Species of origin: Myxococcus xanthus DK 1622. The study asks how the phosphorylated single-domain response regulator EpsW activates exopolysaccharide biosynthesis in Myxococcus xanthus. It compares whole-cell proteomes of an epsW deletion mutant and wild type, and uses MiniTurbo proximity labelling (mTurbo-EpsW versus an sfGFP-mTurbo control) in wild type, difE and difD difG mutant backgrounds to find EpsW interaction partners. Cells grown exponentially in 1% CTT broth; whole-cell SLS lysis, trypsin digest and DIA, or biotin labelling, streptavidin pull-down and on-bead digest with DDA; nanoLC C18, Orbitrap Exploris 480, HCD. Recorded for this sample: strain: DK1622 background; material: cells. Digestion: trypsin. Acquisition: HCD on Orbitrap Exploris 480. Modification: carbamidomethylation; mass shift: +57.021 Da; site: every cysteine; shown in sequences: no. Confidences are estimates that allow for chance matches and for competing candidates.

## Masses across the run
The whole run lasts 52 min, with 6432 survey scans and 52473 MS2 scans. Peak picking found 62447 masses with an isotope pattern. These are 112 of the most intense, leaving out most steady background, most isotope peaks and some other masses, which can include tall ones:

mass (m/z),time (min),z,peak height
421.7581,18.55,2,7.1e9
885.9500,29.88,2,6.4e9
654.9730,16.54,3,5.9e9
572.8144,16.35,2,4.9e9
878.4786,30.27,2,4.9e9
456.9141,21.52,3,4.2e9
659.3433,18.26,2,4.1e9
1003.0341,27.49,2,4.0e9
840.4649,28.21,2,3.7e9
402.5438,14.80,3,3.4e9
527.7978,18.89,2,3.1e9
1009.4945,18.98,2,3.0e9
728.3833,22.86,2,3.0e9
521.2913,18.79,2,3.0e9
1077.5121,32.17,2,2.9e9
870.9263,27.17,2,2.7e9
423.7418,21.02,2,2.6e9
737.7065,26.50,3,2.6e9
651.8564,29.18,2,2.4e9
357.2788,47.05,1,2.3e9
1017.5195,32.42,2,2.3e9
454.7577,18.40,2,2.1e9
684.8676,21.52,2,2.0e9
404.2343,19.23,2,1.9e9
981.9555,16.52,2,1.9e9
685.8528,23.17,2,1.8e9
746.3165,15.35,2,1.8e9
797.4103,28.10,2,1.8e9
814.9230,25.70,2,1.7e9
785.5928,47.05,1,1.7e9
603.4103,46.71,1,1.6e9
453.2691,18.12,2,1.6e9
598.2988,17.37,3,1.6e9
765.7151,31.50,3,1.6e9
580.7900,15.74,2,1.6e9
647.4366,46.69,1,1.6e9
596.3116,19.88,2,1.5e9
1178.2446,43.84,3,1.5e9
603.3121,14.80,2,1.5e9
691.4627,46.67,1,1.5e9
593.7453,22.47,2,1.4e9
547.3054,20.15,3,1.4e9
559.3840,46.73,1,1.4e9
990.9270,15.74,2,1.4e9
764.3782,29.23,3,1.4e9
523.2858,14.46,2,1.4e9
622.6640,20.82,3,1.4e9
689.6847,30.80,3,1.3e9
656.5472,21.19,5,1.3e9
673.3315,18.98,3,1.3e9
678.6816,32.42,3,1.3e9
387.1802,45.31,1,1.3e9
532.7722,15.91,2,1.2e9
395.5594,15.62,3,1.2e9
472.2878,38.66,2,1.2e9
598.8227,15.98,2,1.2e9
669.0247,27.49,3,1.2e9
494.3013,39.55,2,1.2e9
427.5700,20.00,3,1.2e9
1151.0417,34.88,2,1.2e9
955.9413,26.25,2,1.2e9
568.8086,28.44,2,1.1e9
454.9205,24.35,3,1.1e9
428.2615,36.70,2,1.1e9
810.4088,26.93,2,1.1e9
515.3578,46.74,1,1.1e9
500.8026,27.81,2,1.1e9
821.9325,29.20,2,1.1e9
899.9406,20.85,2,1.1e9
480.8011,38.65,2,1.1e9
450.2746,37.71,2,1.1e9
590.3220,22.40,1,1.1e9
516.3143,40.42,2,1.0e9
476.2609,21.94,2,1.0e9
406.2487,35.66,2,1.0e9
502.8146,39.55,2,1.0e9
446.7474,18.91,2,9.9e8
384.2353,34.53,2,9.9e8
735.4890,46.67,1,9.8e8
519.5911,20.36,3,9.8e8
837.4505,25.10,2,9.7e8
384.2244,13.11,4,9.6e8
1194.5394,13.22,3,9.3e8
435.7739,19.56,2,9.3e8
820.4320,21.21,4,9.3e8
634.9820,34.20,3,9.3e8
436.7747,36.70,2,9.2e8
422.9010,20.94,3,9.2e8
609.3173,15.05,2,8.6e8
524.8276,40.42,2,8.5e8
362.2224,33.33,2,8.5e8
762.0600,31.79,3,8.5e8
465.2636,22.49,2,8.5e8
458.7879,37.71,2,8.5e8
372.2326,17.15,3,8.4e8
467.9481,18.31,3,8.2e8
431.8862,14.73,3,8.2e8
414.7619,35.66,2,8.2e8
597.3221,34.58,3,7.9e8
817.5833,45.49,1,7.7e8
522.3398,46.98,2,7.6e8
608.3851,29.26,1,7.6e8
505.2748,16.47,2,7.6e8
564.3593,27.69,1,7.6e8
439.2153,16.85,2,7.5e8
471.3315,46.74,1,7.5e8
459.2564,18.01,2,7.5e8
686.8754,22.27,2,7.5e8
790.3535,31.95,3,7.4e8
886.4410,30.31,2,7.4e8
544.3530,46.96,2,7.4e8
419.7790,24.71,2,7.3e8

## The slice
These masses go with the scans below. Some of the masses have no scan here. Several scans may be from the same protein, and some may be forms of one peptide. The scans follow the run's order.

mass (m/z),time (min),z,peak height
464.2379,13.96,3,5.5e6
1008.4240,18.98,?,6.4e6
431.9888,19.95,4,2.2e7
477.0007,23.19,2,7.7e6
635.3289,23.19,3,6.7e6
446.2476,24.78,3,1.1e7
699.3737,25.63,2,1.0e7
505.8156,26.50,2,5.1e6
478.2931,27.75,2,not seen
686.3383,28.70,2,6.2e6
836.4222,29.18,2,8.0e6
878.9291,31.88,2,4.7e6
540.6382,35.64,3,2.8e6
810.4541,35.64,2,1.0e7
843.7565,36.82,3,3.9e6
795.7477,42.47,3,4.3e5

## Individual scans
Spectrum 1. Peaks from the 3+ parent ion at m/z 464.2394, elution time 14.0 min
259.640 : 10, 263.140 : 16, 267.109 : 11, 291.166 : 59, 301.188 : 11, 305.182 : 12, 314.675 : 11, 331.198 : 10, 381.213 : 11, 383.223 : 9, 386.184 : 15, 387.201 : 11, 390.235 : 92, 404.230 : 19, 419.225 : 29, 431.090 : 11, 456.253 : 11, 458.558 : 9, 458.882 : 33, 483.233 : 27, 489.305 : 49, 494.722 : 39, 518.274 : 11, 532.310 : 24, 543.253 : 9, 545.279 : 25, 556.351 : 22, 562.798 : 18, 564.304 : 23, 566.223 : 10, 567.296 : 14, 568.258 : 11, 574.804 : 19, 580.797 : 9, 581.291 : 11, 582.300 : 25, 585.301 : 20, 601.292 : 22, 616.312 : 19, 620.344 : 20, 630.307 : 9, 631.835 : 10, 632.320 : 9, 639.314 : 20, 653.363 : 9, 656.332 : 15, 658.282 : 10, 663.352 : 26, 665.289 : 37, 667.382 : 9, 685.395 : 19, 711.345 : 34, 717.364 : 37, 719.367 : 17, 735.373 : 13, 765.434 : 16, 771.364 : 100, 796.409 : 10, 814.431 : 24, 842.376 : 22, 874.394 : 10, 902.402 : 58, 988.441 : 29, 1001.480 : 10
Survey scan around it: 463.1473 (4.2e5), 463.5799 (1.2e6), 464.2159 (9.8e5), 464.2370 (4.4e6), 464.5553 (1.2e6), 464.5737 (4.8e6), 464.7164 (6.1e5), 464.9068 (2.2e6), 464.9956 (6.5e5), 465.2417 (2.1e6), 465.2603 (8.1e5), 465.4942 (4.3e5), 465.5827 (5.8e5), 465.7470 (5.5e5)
Explained peaks: b_7 = 771.36; y_4 = 390.24; y_3 = 291.17; b_8 = 902.40; y_5 = 489.31; y_7-H2O = 717.36; b_5 = 585.30; y_12 2+ = 639.31; y_6 = 620.34; b_7 2+ = 386.18; b_6 = 656.33; b_5-H2O = 567.30; y_7 = 735.37; b_4 = 456.25; b_9 = 1001.48; y_12-H2O 2+ = 630.31; precursor-NH3 3+ = 458.56
Top candidate: LERGEADMVVGSK 99%
Probably mixed in: KGAFPDEEHSFK (3+, m/z 464.56): y_3 = 381.21; b_4 = 404.23; y_4 = 518.27; b_6 = 616.31; b_8 = 874.39; y_8 = 988.44

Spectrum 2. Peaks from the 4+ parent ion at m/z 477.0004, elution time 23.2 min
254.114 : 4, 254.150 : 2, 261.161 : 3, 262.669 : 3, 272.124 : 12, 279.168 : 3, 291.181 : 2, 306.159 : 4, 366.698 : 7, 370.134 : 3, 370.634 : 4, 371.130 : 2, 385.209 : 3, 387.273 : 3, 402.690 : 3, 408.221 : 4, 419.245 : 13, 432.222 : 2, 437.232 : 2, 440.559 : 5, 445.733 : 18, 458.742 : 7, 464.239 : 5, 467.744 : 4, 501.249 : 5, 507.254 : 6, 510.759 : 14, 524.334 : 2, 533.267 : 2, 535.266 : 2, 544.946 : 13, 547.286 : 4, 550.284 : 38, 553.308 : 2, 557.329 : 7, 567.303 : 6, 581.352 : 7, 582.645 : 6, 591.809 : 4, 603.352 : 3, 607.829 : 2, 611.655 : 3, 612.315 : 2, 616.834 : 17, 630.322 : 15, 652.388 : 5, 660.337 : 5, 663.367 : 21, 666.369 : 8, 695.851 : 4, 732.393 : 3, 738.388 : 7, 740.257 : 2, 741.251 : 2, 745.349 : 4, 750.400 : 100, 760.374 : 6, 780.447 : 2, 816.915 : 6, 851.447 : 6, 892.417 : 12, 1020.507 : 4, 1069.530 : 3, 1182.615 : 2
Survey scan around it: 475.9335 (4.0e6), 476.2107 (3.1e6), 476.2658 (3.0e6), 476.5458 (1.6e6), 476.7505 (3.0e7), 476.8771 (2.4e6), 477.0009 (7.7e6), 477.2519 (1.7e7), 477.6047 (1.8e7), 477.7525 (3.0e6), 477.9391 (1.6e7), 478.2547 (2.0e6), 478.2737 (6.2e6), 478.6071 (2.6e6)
Explained peaks: y_14 3+ = 544.95; y_5 = 581.35; y_13 2+ = 760.37; y_14 2+ = 816.92; y_15 3+ = 582.65; y_13 3+ = 507.25; y_12 3+ = 464.24; y_11 2+ = 660.34; y_11 3+ = 440.56; y_6 = 652.39; y_12 2+ = 695.85; y_10 2+ = 591.81; y_9 = 1069.53; y_3 = 387.27; y_16 3+ = 611.66; y_4 2+ = 262.67; y_7 = 780.45; y_5 2+ = 291.18; y_10 = 1182.62; b_3-H2O = 254.15; y_15 4+ = 437.23; y_4 = 524.33; y_9 2+ = 535.27
Top candidate: ASLLEAHLCEQAGHVLR as its M+1 isotope 99%

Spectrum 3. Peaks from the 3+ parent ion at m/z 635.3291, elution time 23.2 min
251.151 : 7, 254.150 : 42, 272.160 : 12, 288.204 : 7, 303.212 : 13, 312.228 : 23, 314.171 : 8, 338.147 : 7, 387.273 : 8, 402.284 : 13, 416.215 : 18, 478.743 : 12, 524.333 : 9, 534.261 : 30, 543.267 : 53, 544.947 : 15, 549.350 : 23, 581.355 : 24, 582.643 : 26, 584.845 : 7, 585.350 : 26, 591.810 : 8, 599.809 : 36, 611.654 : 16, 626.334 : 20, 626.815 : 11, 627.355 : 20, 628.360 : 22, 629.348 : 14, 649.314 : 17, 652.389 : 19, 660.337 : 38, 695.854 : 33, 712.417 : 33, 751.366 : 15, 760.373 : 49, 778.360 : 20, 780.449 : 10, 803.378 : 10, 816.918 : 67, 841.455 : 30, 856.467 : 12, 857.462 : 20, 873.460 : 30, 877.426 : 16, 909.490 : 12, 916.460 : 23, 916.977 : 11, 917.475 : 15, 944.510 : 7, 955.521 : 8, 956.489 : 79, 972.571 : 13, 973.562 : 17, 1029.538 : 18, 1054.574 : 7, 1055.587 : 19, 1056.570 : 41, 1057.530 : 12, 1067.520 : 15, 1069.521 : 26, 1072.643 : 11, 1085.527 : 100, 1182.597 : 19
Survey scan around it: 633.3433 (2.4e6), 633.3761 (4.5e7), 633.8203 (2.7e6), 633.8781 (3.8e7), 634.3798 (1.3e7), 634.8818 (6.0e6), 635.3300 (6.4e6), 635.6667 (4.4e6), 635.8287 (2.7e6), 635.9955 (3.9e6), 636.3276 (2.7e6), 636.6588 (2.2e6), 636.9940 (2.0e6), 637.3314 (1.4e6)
Explained peaks: y_14 2+ = 816.92; y_13 2+ = 760.37; b_3-H2O = 254.15; y_11 2+ = 660.34; y_12 2+ = 695.85; y_15 2+ = 873.46; y_9 = 1069.52; y_15 3+ = 582.64; y_5 = 581.36; y_10 = 1182.60; y_6 = 652.39; y_16 3+ = 611.65; y_13-H2O 2+ = 751.37; y_14 3+ = 544.95; y_16 2+ 13C = 917.48; b_3 = 272.16; y_8 = 909.49; y_16 2+ = 916.98; y_7 = 780.45; y_4 = 524.33; y_10 2+ = 591.81; int(LEA) = 314.17; y_3 = 387.27; int(EAH) = 338.15; y_2 = 288.20
Top candidate: ASLLEAHLCEQAGHVLR 99%

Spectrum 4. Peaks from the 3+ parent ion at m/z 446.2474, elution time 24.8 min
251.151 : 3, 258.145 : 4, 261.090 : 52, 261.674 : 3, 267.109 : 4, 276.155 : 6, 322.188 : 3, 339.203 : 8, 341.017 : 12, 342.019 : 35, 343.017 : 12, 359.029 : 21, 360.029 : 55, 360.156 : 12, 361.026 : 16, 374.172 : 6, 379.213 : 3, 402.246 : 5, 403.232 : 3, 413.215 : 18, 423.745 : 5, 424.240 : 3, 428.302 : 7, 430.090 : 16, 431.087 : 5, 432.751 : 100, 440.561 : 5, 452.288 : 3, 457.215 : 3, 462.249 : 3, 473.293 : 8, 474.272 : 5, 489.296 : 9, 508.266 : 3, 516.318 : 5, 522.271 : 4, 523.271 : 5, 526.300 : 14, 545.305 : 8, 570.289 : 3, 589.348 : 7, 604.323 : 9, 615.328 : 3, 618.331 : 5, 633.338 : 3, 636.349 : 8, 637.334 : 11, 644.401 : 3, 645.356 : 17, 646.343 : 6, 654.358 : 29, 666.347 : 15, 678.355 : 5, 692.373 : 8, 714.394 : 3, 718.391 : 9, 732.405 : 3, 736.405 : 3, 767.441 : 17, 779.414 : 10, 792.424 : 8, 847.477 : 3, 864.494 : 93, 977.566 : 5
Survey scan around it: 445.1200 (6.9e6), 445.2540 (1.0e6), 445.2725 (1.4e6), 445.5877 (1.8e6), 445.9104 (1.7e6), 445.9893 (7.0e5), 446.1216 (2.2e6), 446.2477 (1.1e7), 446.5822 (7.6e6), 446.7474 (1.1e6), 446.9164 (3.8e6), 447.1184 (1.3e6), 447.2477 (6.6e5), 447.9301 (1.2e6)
Explained peaks: y_7 2+ = 432.75; y_7 = 864.49; int(ME) = 261.09; y_5 = 654.36; y_3 = 413.22; y_6 = 767.44; y_4 = 526.30; b_3 = 360.16; y_5-NH3 = 637.33; int(PIQLHE) = 718.39; y_8 2+ = 489.30; int(PIQ) = 339.20; y_9-NH3 2+ = 545.31; y_5-H2O = 636.35; int(PIQLH) = 589.35; int(MEI) = 374.17; y_2 = 276.16; y_8 = 977.57; y_7-H2O 2+ = 423.75; int(HE) = 267.11; y_2-H2O = 258.15; b_5 = 570.29; y_7-NH3 = 847.48; int(LH) = 251.15; y_7-NH3 2+ = 424.24; int(IPIQ) = 452.29
Top candidate: VMEIPIQLHEK 99%

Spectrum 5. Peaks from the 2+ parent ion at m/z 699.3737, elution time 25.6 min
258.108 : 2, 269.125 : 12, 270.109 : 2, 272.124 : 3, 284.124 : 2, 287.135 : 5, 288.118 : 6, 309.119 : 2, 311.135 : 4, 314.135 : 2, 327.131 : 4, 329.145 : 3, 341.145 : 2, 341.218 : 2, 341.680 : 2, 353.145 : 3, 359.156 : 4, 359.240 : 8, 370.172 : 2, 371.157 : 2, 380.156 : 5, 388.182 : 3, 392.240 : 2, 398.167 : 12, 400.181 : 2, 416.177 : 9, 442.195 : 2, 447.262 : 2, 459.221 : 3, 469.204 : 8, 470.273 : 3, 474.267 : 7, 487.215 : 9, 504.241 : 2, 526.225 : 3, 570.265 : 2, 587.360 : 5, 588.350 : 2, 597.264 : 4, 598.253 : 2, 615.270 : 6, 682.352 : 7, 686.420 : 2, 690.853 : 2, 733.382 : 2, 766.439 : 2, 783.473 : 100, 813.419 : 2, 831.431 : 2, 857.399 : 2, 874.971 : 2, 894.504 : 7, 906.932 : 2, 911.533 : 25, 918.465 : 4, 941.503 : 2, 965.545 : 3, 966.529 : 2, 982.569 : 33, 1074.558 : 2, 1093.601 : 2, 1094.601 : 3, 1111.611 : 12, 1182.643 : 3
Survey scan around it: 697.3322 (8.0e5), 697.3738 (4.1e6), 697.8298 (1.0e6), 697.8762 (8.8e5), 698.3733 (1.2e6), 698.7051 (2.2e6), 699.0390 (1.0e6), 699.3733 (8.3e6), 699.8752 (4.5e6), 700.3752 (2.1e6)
Explained peaks: y_7 = 783.47; y_9 = 982.57; y_8 = 911.53; y_10 = 1111.61; b_4-H2O = 269.13; b_5-H2O = 398.17; b_6 = 487.22; b_5 = 416.18; y_3 = 359.24; b_6-H2O = 469.20; y_8-NH3 = 894.50; y_4 = 474.27; b_7 = 615.27; int(SAE) = 288.12; b_4 = 287.14; b_7-H2O = 597.26; int(ASAE) = 359.16; int(EAQ-H2O) = 311.14; a_5 = 388.18; int(EAQ) = 329.15; y_9-NH3 = 965.55; y_11 = 1182.64; int(AEA) = 272.12; a_6 = 459.22; y_6 = 686.42; y_10-H2O = 1093.60; b_7-NH3 = 598.25; int(AEAQ) = 400.18; precursor-NH3 2+ = 690.85; y_7-NH3 = 766.44; y_7 2+ = 392.24; y_8-H2O 2+ = 447.26; int(SAE-H2O) = 270.11
Top candidate: GASAEAQPVLDALR 99%

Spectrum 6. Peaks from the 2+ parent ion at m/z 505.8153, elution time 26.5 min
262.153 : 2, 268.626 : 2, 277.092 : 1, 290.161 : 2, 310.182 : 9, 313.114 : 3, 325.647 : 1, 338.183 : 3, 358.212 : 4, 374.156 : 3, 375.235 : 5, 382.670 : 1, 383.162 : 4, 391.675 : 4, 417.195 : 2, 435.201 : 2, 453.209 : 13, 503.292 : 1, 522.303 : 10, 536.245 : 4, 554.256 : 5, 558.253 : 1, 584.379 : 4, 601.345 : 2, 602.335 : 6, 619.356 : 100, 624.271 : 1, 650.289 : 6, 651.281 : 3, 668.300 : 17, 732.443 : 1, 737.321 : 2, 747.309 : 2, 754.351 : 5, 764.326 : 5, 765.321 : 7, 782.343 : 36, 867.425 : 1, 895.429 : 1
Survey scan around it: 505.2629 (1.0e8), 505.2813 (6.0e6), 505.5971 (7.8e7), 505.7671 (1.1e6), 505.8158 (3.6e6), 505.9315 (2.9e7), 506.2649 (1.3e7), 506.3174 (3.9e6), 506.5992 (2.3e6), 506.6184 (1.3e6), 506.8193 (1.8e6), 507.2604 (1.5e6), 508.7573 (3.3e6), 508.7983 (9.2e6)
Explained peaks: y_5 = 584.38
Top candidate: EALLPVIQK 60%; alternatively another sequence or form 40%
Probably mixed in: HSLDTNNIPFLSR (3+, m/z 505.26): y_2 = 262.15; b_3 = 338.18; y_3 = 375.24; b_4 = 453.21; y_4 = 522.30; b_5 = 554.26; y_5 = 619.36; b_6 = 668.30; y_6 = 732.44; b_7 = 782.34; b_8 = 895.43

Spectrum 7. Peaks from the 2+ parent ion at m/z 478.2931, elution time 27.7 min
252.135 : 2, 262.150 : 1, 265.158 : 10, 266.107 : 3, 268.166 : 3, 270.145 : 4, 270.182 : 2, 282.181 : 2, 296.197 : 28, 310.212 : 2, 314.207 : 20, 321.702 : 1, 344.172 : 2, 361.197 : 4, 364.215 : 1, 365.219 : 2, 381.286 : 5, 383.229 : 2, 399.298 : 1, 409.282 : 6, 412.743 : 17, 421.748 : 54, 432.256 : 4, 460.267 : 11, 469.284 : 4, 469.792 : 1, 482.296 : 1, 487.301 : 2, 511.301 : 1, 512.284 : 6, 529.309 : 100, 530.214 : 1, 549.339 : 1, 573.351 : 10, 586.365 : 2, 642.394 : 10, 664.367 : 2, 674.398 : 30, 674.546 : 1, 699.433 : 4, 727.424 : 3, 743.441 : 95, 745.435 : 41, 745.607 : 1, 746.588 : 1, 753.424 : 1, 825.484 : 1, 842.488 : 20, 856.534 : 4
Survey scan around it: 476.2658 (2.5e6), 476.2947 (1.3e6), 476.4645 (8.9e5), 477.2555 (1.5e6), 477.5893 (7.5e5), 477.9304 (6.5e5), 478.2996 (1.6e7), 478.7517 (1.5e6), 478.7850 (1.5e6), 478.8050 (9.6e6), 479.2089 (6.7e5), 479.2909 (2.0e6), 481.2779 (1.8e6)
Explained peaks: y_7 2+ = 421.75; y_6 = 745.44; y_5 = 674.40; y_7 = 842.49; y_7-H2O 2+ = 412.74; y_3 = 460.27; y_4 = 573.35; int(PAT) = 270.15; y_2 = 361.20; precursor-H2O 2+ = 469.28; y_6-H2O = 727.42; b_4-H2O = 365.22; b_4 = 383.23; int(PAT-H2O) = 252.14; y_2-NH3 = 344.17; b_3 = 282.18; y_6-H2O 2+ = 364.22; int(PATLV) = 482.30
Top candidate: LPATLVWR 90%
Probably mixed in: VITIPGLSR (2+, m/z 478.30): y_2 = 262.15; b_3 = 314.21; y_4 = 432.26; y_5 = 529.31; y_6 = 642.39; y_7 = 743.44

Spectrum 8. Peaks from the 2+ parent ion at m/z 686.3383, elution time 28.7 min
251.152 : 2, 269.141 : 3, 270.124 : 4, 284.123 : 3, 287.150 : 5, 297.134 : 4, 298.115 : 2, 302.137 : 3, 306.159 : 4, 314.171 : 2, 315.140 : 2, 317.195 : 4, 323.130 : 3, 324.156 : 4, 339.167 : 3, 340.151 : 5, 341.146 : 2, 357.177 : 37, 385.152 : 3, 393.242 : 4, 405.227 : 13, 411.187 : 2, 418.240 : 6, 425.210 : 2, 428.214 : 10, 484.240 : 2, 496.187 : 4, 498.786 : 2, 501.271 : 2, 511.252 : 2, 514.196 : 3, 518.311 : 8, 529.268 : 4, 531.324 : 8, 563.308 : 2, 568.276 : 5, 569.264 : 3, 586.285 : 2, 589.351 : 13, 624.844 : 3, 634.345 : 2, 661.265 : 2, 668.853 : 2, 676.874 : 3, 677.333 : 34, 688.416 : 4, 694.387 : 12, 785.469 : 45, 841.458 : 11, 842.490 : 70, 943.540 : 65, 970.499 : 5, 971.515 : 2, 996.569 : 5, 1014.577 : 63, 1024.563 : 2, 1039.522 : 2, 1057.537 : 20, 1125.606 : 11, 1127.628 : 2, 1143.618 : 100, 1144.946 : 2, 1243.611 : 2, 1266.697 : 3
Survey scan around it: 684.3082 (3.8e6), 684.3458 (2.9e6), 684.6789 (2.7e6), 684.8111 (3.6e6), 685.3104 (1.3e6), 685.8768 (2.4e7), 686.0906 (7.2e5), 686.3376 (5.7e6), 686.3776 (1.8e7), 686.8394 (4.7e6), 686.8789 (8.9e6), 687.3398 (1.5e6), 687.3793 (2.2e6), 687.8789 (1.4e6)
Explained peaks: precursor-H2O 2+ = 677.33; y_9 = 1057.54; y_6 = 694.39; y_7 = 841.46; y_5 = 531.32; y_4 = 418.24; y_8 = 970.50; a_2 = 287.15; b_2-H2O = 297.13; y_3 = 317.20; y_9 2+ = 529.27; b_3-NH3 = 385.15; b_4-NH3 = 514.20; y_9-H2O = 1039.52; b_2-NH3 = 298.12; y_10 = 1243.61; b_5-NH3 = 661.27
Top candidate: QWSEFYLTAAR 99%
Probably mixed in: NIEATGPVAIVMR (2+, m/z 685.88): y_2 = 306.16; b_3 = 357.18; y_3 = 405.23; b_4 = 428.21; y_4 = 518.31; b_6 = 586.29; y_5 = 589.35; y_6 = 688.42; y_7 = 785.47; y_8 = 842.49; y_9 = 943.54; y_10 = 1014.58; y_11 = 1143.62

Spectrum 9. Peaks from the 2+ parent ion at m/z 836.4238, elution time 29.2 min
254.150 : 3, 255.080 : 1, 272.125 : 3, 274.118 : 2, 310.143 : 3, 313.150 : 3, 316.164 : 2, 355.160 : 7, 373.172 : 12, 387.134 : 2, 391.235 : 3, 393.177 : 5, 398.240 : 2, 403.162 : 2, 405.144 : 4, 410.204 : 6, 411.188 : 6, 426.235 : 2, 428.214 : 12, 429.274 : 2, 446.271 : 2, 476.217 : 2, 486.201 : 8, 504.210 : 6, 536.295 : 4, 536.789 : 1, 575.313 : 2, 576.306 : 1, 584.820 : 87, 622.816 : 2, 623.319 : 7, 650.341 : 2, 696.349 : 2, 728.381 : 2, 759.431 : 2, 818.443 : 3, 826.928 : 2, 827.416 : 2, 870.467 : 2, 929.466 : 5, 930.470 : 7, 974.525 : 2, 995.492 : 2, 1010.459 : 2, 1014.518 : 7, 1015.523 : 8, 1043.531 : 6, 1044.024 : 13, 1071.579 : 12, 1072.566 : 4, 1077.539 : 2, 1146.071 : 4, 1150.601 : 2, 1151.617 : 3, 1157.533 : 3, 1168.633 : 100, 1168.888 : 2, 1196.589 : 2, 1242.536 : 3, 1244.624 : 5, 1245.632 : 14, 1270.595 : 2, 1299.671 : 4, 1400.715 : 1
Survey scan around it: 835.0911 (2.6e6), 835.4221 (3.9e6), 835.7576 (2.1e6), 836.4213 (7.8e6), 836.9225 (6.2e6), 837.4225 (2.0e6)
Explained peaks: y_11 = 1168.63; y_11 2+ = 584.82; b_4 = 373.17; y_10 = 1071.58; b_5-H2O = 486.20; b_4-H2O = 355.16; int(PPSQ) = 410.20; b_5 = 504.21; y_10 2+ = 536.30; y_12 = 1299.67; int(PSQ) = 313.15; b_3 = 272.13; y_11-NH3 = 1151.62; y_8-NH3 = 870.47; a_5 = 476.22; y_4 = 446.27; y_7 = 759.43; y_9 = 974.53; y_12 2+ = 650.34; precursor-H2O 2+ = 827.42; y_5 = 575.31; y_13 = 1400.72; y_11-NH3 2+ = 576.31
Top candidate: GVDTMPPSQALEALSR 99%

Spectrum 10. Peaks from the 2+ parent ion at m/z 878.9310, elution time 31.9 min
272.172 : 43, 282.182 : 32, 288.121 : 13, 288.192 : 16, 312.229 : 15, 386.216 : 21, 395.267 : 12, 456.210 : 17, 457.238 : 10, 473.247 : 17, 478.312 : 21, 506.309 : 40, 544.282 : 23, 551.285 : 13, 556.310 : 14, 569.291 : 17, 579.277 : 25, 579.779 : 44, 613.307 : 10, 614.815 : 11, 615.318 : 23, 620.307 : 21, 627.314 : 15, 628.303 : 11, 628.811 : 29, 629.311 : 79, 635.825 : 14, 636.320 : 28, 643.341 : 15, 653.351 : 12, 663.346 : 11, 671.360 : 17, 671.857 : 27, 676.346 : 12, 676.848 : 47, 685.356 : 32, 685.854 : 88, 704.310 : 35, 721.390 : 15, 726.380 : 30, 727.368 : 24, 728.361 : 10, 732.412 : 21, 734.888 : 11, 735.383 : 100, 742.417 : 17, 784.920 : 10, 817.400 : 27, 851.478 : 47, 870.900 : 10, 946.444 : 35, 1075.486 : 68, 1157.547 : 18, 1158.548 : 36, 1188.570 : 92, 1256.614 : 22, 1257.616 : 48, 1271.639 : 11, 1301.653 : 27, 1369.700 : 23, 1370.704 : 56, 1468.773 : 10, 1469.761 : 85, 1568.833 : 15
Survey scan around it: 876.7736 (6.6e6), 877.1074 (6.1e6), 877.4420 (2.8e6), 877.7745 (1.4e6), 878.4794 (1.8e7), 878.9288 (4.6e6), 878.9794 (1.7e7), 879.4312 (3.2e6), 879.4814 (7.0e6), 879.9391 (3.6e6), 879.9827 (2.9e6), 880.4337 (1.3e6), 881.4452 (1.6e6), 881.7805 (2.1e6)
Explained peaks: y_13 2+ = 735.38; y_10 = 1188.57; y_9 = 1075.49; y_2 = 272.17; y_6 = 704.31; y_8 = 946.44; int(PAI) = 282.18; y_7 = 817.40; y_11 = 1301.65; y_5 = 544.28; y_3 = 386.22; y_4 = 473.25; b_5 = 456.21; b_6 = 569.29; b_3 = 288.12; b_6-H2O = 551.29; int(PAIL) = 395.27; int(PAILEE) = 653.35
Top candidate: DATPAILEELCASNPR 99%
Probably mixed in: VKEAQSVNEGDVLVVLG (2+, m/z 878.48): y_3 = 288.19; b_5 = 556.31; b_6 = 643.34; b_11 = 1157.55; b_12 = 1256.61; b_13 = 1369.70; b_14 = 1468.77

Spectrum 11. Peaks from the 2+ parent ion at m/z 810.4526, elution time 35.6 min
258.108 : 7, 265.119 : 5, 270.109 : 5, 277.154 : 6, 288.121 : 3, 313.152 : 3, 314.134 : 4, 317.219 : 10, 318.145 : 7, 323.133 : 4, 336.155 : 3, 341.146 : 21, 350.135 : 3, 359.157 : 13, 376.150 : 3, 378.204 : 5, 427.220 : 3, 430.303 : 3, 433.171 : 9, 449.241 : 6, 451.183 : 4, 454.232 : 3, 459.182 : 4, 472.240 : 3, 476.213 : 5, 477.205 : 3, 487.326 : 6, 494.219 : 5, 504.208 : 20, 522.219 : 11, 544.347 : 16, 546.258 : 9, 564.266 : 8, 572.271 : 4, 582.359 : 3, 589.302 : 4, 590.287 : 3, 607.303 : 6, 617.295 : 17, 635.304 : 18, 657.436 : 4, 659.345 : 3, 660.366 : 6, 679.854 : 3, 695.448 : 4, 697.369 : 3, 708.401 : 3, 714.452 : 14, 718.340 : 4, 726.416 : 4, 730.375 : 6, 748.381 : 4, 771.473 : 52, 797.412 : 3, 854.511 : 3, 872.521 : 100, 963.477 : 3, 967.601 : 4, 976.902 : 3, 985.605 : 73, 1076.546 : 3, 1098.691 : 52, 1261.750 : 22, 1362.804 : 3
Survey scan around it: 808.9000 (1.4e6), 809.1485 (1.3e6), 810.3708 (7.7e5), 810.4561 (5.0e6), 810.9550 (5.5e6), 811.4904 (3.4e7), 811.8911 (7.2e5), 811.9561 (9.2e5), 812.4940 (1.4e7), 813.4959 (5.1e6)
Explained peaks: y_10 = 872.52; y_11 = 985.61; y_9 = 771.47; y_12 = 1098.69; y_13 = 1261.75; b_4-H2O = 341.15; b_5-H2O = 504.21; b_6 = 635.30; b_6-H2O = 617.30; y_6 = 544.35; y_8 = 714.45; b_4 = 359.16; b_5 = 522.22; y_3 = 317.22; int(ATY-H2O) = 318.15; b_3 = 258.11; y_5 = 487.33; b_7-H2O = 730.38; int(ATYL) = 449.24; int(YL) = 277.15; int(DAT-H2O) = 270.11; int(TYL) = 378.20; int(TY) = 265.12; y_7 = 657.44; int(DATY) = 451.18; y_11-H2O = 967.60; y_4 = 430.30; y_14 = 1362.80; int(DAT) = 288.12; y_10-H2O = 854.51; b_10 = 963.48; int(ATY) = 336.16
Top candidate: ADATYLITGGLGGLGLK 99%

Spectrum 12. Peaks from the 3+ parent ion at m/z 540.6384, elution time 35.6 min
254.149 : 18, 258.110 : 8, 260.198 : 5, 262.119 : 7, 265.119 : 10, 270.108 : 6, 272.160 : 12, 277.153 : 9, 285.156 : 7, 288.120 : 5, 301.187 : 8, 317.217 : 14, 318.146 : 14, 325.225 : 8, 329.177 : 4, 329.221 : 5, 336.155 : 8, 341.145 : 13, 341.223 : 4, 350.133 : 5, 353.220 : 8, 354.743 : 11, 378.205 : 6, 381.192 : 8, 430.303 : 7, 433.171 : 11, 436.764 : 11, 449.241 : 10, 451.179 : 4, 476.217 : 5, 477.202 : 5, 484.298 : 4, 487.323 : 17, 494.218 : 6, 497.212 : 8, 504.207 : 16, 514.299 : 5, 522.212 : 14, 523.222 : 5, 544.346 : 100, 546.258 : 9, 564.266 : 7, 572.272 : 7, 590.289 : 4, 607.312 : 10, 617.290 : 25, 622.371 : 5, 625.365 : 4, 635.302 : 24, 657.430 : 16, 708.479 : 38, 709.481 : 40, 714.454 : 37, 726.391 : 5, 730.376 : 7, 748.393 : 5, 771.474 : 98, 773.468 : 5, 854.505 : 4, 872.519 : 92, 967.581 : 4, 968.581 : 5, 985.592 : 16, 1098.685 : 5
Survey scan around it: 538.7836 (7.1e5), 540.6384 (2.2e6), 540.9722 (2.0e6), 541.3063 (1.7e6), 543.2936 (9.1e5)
Same neutral mass as scan 11, in a different charge state and at about the same time. Recurring here: scan 11's y_5, y_6, y_7, y_8, y_9, y_10, y_11 and y_12.
Explained peaks: y_6 = 544.35; y_9 = 771.47; y_10 = 872.52; y_8 = 714.45; b_6-H2O = 617.29; b_6 = 635.30; int(ITG-H2O) = 254.15; y_5 = 487.32; b_5-H2O = 504.21; y_7 = 657.43; y_11 = 985.59; int(ATY-H2O) = 318.15; b_5 = 522.21; y_3 = 317.22; b_4-H2O = 341.15; int(ITG) = 272.16; y_10 2+ = 436.76; int(TY) = 265.12; int(ATYL) = 449.24; a_6 = 607.31; int(YL) = 277.15; int(ATY) = 336.16; b_3 = 258.11; y_4 = 430.30; int(GGLG) = 285.16; b_7-H2O = 730.38; int(DAT-H2O) = 270.11; int(TYL) = 378.21; y_12 = 1098.69; y_2 = 260.20; y_7 2+ = 329.22; y_11-NH3 = 968.58; y_13-H2O 2+ = 622.37; b_7 = 748.39; int(DAT) = 288.12; int(DATY) = 451.18; y_11-H2O 2+ = 484.30; y_11-H2O = 967.58; y_10-H2O = 854.51
Top candidate: ADATYLITGGLGGLGLK 99%

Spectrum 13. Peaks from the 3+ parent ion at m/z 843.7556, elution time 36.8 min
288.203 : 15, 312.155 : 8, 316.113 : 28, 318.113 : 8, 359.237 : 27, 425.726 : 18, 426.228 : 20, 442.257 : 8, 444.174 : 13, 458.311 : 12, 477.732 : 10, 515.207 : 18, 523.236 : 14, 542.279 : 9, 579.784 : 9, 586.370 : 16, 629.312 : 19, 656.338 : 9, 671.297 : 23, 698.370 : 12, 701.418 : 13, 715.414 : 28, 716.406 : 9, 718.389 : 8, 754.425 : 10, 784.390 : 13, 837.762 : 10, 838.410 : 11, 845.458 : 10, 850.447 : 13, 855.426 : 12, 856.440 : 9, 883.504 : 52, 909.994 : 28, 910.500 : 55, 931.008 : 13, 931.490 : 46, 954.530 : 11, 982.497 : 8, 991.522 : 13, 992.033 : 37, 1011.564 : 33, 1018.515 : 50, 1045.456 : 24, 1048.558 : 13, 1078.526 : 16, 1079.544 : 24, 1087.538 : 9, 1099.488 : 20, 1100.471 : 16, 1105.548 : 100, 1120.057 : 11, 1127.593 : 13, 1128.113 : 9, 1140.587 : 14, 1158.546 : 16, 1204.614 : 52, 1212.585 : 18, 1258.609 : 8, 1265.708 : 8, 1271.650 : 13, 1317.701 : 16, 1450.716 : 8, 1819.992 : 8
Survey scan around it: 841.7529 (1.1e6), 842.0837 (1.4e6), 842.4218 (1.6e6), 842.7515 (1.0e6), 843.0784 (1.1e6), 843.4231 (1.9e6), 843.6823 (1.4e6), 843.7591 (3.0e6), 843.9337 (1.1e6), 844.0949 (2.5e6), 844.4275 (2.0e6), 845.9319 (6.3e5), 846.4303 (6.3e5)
Explained peaks: y_10 = 1105.55; y_11 = 1204.61; y_9 = 1018.52; y_8 = 931.49; y_6 = 715.41; b_3 = 316.11; y_3 = 359.24; b_7 = 671.30; b_11 = 1099.49; b_5 = 515.21; b_12 = 1212.59; y_12 = 1317.70; y_5 = 586.37; y_2 = 288.20; b_8 = 784.39; b_4 = 444.17; y_4 = 458.31; b_9 = 855.43; y_6-NH3 = 698.37; b_9-NH3 = 838.41; precursor-H2O 3+ = 837.76; y_10-H2O = 1087.54
Top candidate: DEAQAGVLADELLVSSSEEQVALR 90%

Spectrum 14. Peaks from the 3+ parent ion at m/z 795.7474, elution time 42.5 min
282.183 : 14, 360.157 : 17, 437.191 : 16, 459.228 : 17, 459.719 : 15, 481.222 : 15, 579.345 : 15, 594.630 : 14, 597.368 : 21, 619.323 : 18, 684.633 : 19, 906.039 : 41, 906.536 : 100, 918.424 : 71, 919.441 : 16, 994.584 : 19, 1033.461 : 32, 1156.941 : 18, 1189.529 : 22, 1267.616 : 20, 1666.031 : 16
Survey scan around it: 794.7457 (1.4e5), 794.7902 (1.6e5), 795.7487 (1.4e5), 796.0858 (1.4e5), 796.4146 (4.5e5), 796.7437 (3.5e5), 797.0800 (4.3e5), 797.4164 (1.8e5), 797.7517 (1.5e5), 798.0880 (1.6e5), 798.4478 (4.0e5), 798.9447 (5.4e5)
Explained peaks: y_10 = 918.42; y_11 = 1033.46; y_13 = 1189.53; y_7 = 619.32; y_10 2+ = 459.72
Top candidate: TVADAAALLSVLAGVDPSDGATGASR 60%; alternatively another sequence or form 40%

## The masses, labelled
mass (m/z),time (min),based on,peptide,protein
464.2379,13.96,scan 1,LERGEADMVVGSK,"Glycosyl transferase, group 2 family protein (Q1DAZ1)"
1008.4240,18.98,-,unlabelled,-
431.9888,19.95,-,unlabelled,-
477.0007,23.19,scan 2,ASLLEAHLCEQAGHVLR as its M+1 isotope,Polyketide synthase (Q1D3S7)
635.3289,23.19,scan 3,ASLLEAHLCEQAGHVLR,Polyketide synthase (Q1D3S7)
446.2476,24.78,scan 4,VMEIPIQLHEK,"Glycosyl transferase, group 2 family protein (Q1DAZ1)"
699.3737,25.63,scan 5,GASAEAQPVLDALR,Polyketide synthase (Q1D3S7)
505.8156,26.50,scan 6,EALLPVIQK (uncertain),"Glycosyl transferase, group 2 family protein (Q1DAZ1), if the peptide is right"
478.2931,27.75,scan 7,LPATLVWR,Polyketide synthase (Q1D3S7)
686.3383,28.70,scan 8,QWSEFYLTAAR,Polyketide synthase (Q1D3S7)
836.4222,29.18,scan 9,GVDTMPPSQALEALSR,Polyketide synthase (Q1D3S7)
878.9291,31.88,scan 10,DATPAILEELCASNPR,"Glycosyl transferase, group 2 family protein (Q1DAZ1)"
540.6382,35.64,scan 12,ADATYLITGGLGGLGLK,Polyketide synthase (Q1D3S7)
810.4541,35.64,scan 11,ADATYLITGGLGGLGLK,Polyketide synthase (Q1D3S7)
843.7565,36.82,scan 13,DEAQAGVLADELLVSSSEEQVALR,Polyketide synthase (Q1D3S7)
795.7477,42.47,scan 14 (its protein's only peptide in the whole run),TVADAAALLSVLAGVDPSDGATGASR (uncertain),"Amidase (Q1D6G7), if the peptide is right (rests on one peptide)"

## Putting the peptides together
- Scans 1, 4 and 10: 3 peptides of Glycosyl transferase, group 2 family protein (MXAN_1944, Q1DAZ1). These scans cover residues 47-62, 109-121 and 196-206 of its 236 residues. Scan 6 may belong here too.
- Scans 2, 3, 5, 7, 8, 9, 11, 12 and 13: 7 peptides of Polyketide synthase (MXAN_4528, Q1D3S7). These scans cover residues 1410-1433, 1457-1473, 1493-1506, 1655-1670, 1688-1698, 1735-1751 and 1788-1795 of its 1857 residues.